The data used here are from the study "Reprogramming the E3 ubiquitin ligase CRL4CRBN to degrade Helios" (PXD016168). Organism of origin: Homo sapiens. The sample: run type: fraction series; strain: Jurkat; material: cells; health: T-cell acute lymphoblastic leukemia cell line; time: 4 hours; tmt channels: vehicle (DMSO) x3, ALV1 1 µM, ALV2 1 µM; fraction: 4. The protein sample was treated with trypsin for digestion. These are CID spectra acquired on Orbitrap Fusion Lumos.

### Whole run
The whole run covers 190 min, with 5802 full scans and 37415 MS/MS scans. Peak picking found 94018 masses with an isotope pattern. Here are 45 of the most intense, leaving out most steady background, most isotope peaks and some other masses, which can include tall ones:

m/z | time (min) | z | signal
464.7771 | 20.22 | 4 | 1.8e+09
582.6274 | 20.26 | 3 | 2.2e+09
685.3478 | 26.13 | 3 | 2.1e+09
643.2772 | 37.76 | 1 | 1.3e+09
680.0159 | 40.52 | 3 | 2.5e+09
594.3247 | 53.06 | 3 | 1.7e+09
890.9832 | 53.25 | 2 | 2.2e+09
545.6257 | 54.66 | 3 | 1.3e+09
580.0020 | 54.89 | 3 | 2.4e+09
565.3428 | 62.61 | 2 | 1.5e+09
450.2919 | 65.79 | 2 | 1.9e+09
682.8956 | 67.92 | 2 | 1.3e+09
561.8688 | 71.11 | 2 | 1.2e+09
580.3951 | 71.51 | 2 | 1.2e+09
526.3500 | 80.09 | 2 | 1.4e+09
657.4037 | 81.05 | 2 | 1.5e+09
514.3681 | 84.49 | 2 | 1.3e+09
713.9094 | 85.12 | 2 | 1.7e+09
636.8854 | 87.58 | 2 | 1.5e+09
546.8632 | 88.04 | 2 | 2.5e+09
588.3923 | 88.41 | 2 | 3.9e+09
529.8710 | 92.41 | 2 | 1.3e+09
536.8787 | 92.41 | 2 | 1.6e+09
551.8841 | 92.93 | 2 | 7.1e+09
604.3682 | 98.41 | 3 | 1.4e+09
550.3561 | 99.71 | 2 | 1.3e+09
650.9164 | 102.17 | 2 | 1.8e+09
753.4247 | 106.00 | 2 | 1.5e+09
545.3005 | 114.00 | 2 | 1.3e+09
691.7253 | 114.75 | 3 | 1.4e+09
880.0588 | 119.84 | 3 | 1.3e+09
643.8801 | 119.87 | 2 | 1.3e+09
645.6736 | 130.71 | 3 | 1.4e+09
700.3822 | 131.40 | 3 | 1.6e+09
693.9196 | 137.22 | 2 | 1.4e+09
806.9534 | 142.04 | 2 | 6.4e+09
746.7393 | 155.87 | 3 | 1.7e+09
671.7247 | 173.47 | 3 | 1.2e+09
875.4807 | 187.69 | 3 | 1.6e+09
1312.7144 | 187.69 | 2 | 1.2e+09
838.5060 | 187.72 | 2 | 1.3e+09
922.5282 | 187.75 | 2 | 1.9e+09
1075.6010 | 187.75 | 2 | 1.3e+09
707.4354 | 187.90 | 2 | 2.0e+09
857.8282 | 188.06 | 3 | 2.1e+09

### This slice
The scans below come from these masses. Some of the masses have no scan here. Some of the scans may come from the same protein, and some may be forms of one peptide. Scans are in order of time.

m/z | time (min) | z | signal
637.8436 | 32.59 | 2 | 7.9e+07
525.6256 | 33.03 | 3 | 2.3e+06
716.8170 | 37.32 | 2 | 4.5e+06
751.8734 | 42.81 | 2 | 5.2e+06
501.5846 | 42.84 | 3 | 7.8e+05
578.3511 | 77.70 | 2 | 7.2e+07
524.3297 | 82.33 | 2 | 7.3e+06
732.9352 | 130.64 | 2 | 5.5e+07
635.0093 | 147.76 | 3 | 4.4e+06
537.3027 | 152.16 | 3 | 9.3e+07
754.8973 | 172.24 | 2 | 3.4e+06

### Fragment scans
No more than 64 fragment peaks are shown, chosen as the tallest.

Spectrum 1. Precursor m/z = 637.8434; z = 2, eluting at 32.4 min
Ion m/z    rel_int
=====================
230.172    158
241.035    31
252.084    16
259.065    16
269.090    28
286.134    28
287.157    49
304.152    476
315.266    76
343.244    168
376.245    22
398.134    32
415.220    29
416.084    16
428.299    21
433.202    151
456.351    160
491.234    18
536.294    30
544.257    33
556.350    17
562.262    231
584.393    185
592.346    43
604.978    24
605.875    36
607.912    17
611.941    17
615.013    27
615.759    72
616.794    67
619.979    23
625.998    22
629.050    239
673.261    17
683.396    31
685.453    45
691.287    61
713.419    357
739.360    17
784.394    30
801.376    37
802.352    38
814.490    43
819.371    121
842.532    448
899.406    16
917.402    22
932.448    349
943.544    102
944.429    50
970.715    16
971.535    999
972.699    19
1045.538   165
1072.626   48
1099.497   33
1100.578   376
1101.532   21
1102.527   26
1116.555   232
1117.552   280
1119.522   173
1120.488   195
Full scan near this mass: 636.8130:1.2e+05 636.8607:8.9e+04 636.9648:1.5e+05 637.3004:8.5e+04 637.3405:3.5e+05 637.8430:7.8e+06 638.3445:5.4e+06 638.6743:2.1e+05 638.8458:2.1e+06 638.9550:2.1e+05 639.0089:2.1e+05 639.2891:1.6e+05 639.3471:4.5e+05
Match: [TMT6plex]-LLQEEEER
Est. probability: 99%
Other contenders: none found
From: Differentially expressed in FDCP 6 homolog (DEF6, Q9H4E7) (or a close relative)
Fragment annotation: intact tag = 230.172 | y2 = 304.152 | a1 = 315.266 | b1 = 343.244 | y3 = 433.202 | b2 = 456.351 | y4-18 = 544.257 | y4 = 562.262 | b3 = 584.393 | y5-18 = 673.261 | a4 = 685.453 | y5 = 691.287 | b4 = 713.419 | y6-17 = 802.352 | y6 = 819.371 | y7 = 932.448 | a6 = 943.544 | b6 = 971.535 | b7 = 1100.578

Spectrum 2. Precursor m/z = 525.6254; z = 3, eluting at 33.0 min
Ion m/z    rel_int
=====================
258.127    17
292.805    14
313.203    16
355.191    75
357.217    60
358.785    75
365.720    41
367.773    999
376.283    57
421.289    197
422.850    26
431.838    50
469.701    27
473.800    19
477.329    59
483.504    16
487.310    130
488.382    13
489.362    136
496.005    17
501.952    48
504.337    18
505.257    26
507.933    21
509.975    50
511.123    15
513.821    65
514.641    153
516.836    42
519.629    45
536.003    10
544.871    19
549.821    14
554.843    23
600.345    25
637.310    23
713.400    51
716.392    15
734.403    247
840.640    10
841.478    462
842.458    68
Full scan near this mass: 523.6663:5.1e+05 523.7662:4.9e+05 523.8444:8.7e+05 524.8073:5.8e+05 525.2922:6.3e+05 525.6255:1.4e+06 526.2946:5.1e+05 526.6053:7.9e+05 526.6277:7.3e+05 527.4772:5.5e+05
Match: [TMT6plex]-GSLPEQPC[Carbamidomethyl]TK[TMT6plex]
Est. probability: 99%
Other contenders: none found
From: Bifunctional peptidase and arginyl-hydroxylase JMJD5 (KDM8, Q8N371)
Fragment annotation: y1 = 376.283 | y2 = 477.329 | b3 = 487.310 | precursor-18^3+ = 519.629 | b5 = 713.400 | y4-18 = 716.392 | y4 = 734.403 | b6 = 841.478

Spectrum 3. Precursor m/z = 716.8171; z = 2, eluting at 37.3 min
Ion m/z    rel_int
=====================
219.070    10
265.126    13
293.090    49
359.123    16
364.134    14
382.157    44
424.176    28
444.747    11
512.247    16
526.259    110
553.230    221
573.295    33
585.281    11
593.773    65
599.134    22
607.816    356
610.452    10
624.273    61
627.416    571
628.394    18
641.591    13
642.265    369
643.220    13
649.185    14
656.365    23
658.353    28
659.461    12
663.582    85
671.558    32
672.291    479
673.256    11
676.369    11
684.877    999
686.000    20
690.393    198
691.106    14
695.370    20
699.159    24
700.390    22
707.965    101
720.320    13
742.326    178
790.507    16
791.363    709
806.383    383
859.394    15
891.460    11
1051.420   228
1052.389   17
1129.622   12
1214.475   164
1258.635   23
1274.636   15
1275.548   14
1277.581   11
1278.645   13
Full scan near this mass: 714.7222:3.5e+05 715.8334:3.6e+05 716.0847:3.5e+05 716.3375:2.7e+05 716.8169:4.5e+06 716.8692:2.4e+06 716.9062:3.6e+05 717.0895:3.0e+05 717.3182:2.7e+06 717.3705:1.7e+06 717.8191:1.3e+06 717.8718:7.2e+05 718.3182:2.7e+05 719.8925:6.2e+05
Match: [TMT6plex]-DNNM[Oxidation]APYYEA
Est. probability: 70%
Other contenders: none found
From: 26S proteasome non-ATPase regulatory subunit 6 (PSMD6, Q15008), if the peptide is right
Fragment annotation: y3 = 382.157 | internal-PYYE = 553.230 | b3 = 573.295 | y5-18 = 624.273 | y5 = 642.265 | b4 = 720.320 | b5 = 791.363

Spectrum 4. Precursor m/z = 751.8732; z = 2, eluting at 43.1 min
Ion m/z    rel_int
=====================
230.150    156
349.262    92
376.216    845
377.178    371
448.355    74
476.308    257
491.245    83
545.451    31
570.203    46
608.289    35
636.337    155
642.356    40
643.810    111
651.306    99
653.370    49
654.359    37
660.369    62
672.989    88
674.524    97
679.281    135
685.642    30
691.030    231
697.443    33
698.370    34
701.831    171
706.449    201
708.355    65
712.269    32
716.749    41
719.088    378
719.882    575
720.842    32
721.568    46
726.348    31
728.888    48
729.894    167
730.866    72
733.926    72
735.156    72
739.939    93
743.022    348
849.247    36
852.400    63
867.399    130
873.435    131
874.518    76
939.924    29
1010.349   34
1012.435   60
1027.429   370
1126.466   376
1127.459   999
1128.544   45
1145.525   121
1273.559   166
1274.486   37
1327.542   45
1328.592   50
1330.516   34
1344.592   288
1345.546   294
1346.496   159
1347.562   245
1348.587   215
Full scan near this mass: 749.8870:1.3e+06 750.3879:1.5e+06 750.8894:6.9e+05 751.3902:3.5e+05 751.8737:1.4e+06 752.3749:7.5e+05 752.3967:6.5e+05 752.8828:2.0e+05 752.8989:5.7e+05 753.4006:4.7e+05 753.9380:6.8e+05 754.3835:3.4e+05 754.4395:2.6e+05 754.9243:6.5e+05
Match: [TMT6plex]-FVC[Carbamidomethyl]DTC[Carbamidomethyl]DK[TMT6plex]
Est. probability: 99%
Other contenders: none found
From: Ras-responsive element-binding protein 1 (RREB1, Q92766)
Fragment annotation: b2 = 476.308 | b3 = 636.337 | b5 = 852.400 | y5 = 867.399 | b6 = 1012.435 | y6 = 1027.429 | b7 = 1127.459

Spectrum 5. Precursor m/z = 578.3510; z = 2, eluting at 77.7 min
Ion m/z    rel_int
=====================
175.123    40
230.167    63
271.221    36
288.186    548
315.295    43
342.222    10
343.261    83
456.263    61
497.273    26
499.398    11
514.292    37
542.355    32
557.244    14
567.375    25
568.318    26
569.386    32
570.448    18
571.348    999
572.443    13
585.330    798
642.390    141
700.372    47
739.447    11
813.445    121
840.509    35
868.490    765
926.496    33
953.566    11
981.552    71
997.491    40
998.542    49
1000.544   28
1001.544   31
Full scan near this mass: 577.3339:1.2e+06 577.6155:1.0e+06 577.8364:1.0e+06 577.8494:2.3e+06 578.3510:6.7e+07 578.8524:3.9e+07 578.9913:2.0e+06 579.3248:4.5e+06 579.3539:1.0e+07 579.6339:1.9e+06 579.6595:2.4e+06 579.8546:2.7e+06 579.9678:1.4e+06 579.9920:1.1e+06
Match: [TMT6plex]-ILDAPEIR
Est. probability: 99%
Other contenders: none found
From: Cell division cycle protein 20 homolog (CDC20, Q12834)
Fragment annotation: y1 = 175.123 | intact tag = 230.167 | b1 = 343.261 | y4-17 = 497.273 | y4 = 514.292 | y5-17 = 568.318 | b3 = 571.348 | y5 = 585.330 | b4 = 642.390 | y6 = 700.372 | b5 = 739.447 | y7 = 813.445 | b6 = 868.490 | a7 = 953.566 | b7 = 981.552

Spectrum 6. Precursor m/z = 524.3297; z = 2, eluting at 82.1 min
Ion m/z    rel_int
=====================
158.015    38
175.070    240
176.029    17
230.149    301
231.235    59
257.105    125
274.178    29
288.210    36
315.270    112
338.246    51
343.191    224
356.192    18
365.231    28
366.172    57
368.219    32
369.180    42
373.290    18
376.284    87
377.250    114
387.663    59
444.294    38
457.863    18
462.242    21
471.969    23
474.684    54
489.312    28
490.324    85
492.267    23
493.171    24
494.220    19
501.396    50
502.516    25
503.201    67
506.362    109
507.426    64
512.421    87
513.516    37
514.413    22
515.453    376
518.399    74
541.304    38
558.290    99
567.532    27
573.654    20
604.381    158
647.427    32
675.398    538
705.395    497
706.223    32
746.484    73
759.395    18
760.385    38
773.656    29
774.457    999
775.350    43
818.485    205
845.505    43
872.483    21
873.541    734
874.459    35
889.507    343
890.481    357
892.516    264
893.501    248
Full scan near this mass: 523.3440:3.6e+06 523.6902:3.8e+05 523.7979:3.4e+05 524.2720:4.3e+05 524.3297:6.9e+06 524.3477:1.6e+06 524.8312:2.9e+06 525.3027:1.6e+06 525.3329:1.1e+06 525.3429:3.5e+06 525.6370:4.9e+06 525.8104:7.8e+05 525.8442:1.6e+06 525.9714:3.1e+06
Match: [TMT6plex]-LFNAVVR
Est. probability: 99%
Other contenders: none found
From: BTB/POZ domain-containing protein 2 (BTBD2, Q9BX70)
Fragment annotation: y2 = 274.178 | a1 = 315.270 | y4 = 444.294 | b2 = 490.324 | y5-17 = 541.304 | b3 = 604.381 | b4 = 675.398 | y6 = 705.395 | a5 = 746.484 | b5 = 774.457 | b6 = 873.541

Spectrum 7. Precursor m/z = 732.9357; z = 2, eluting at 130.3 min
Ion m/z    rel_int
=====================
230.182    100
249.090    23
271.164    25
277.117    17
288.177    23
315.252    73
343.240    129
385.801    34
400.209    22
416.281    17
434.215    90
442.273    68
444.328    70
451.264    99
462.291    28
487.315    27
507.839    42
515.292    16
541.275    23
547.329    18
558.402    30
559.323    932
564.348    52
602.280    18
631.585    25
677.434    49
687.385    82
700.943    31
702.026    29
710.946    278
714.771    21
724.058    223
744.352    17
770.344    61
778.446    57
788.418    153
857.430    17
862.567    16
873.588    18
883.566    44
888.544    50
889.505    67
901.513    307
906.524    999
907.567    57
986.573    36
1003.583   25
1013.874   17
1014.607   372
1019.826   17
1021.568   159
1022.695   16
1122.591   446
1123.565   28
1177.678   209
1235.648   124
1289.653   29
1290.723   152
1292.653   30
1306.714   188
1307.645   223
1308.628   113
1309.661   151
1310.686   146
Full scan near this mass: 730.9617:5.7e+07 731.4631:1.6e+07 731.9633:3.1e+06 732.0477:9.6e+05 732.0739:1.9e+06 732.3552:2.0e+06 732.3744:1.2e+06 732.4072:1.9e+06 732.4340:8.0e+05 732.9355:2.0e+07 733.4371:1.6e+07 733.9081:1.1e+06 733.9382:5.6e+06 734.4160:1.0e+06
Match: [TMT6plex]-LTDQTLIYLR
Est. probability: 99%
Other contenders: none found
From: Lysine-specific demethylase 2A (KDM2A, Q9Y2K7)
Fragment annotation: a1 = 315.252 | b1 = 343.240 | y3 = 451.264 | y4-17 = 547.329 | b3 = 559.323 | y4 = 564.348 | y5 = 677.434 | b4 = 687.385 | b5 = 788.418 | y7-18 = 888.544 | y7-17 = 889.505 | b6 = 901.513 | y7 = 906.524 | y8-18 = 1003.583 | b7 = 1014.607 | y8 = 1021.568 | y9 = 1122.591 | b8 = 1177.678 | b9 = 1290.723

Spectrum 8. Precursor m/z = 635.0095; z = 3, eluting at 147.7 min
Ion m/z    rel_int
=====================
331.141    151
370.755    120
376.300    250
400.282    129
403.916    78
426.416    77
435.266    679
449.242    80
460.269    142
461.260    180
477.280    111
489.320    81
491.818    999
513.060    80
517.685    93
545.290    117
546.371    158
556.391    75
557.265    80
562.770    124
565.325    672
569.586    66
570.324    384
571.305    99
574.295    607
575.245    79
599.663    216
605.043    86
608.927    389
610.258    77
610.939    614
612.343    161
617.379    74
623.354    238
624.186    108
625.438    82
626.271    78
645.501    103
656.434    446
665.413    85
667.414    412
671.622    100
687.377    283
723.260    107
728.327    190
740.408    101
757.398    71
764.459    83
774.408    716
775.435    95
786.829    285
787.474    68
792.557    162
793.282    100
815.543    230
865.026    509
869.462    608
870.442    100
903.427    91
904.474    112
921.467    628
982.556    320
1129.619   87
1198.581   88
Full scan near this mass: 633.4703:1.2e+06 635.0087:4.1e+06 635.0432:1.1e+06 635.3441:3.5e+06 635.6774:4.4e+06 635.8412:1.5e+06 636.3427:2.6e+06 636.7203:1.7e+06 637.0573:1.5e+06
Match: [TMT6plex]-GLPDQELFSLNEGVR
Est. probability: 99%
Other contenders: none found
From: Proline-rich protein 5 (PRR5, P85299)
Fragment annotation: b2 = 400.282 | y4 = 460.269 | y8^2+ = 461.260 | y5-17 = 557.265 | y5 = 574.295 | b4 = 612.343 | y6 = 687.377 | b5 = 740.408 | y7-17 = 757.398 | y7 = 774.408 | b6 = 869.462 | y8-17 = 904.474 | y8 = 921.467 | b7 = 982.556 | b8 = 1129.619

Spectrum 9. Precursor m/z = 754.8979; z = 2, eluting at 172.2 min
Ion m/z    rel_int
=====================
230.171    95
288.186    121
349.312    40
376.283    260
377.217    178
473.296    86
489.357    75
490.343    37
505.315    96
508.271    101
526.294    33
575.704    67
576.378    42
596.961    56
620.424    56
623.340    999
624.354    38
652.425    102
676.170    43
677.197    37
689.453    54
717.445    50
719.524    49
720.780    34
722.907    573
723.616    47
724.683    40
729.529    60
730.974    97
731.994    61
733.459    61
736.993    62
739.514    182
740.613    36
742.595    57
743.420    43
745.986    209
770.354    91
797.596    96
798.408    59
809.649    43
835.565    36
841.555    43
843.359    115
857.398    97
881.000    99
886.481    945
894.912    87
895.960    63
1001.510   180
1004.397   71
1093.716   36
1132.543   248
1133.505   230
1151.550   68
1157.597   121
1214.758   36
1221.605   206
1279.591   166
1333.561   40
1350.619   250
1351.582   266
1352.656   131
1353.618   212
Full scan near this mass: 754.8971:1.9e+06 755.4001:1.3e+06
Match: [TMT6plex]-FMDFSFEK[TMT6plex]
Est. probability: 99%
Other contenders: none found
From: Ubiquitin carboxyl-terminal hydrolase 34 (USP34, Q70CQ2)
Fragment annotation: intact tag = 230.171 | y2 = 505.315 | b2 = 508.271 | b4 = 770.354 | b5 = 857.398 | y5 = 886.481 | y6 = 1001.510 | y7 = 1132.543 | b7 = 1133.505

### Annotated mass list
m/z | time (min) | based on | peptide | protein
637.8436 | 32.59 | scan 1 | [TMT6plex]-LLQEEEER | DEF6 (or a close relative)
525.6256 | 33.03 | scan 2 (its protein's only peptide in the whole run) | [TMT6plex]-GSLPEQPC[Carbamidomethyl]TK[TMT6plex] | KDM8 (rests on one peptide)
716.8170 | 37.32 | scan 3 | [TMT6plex]-DNNM[Oxidation]APYYEA (uncertain) | PSMD6, if the peptide is right
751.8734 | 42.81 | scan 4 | [TMT6plex]-FVC[Carbamidomethyl]DTC[Carbamidomethyl]DK[TMT6plex] | RREB1
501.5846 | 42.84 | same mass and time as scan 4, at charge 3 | [TMT6plex]-FVC[Carbamidomethyl]DTC[Carbamidomethyl]DK[TMT6plex] | RREB1
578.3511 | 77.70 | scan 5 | [TMT6plex]-ILDAPEIR | CDC20
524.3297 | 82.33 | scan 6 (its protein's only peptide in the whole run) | [TMT6plex]-LFNAVVR | BTBD2 (rests on one peptide)
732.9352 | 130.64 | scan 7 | [TMT6plex]-LTDQTLIYLR | KDM2A
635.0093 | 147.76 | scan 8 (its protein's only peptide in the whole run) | [TMT6plex]-GLPDQELFSLNEGVR | PRR5 (rests on one peptide)
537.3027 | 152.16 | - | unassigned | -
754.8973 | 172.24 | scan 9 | [TMT6plex]-FMDFSFEK[TMT6plex] | USP34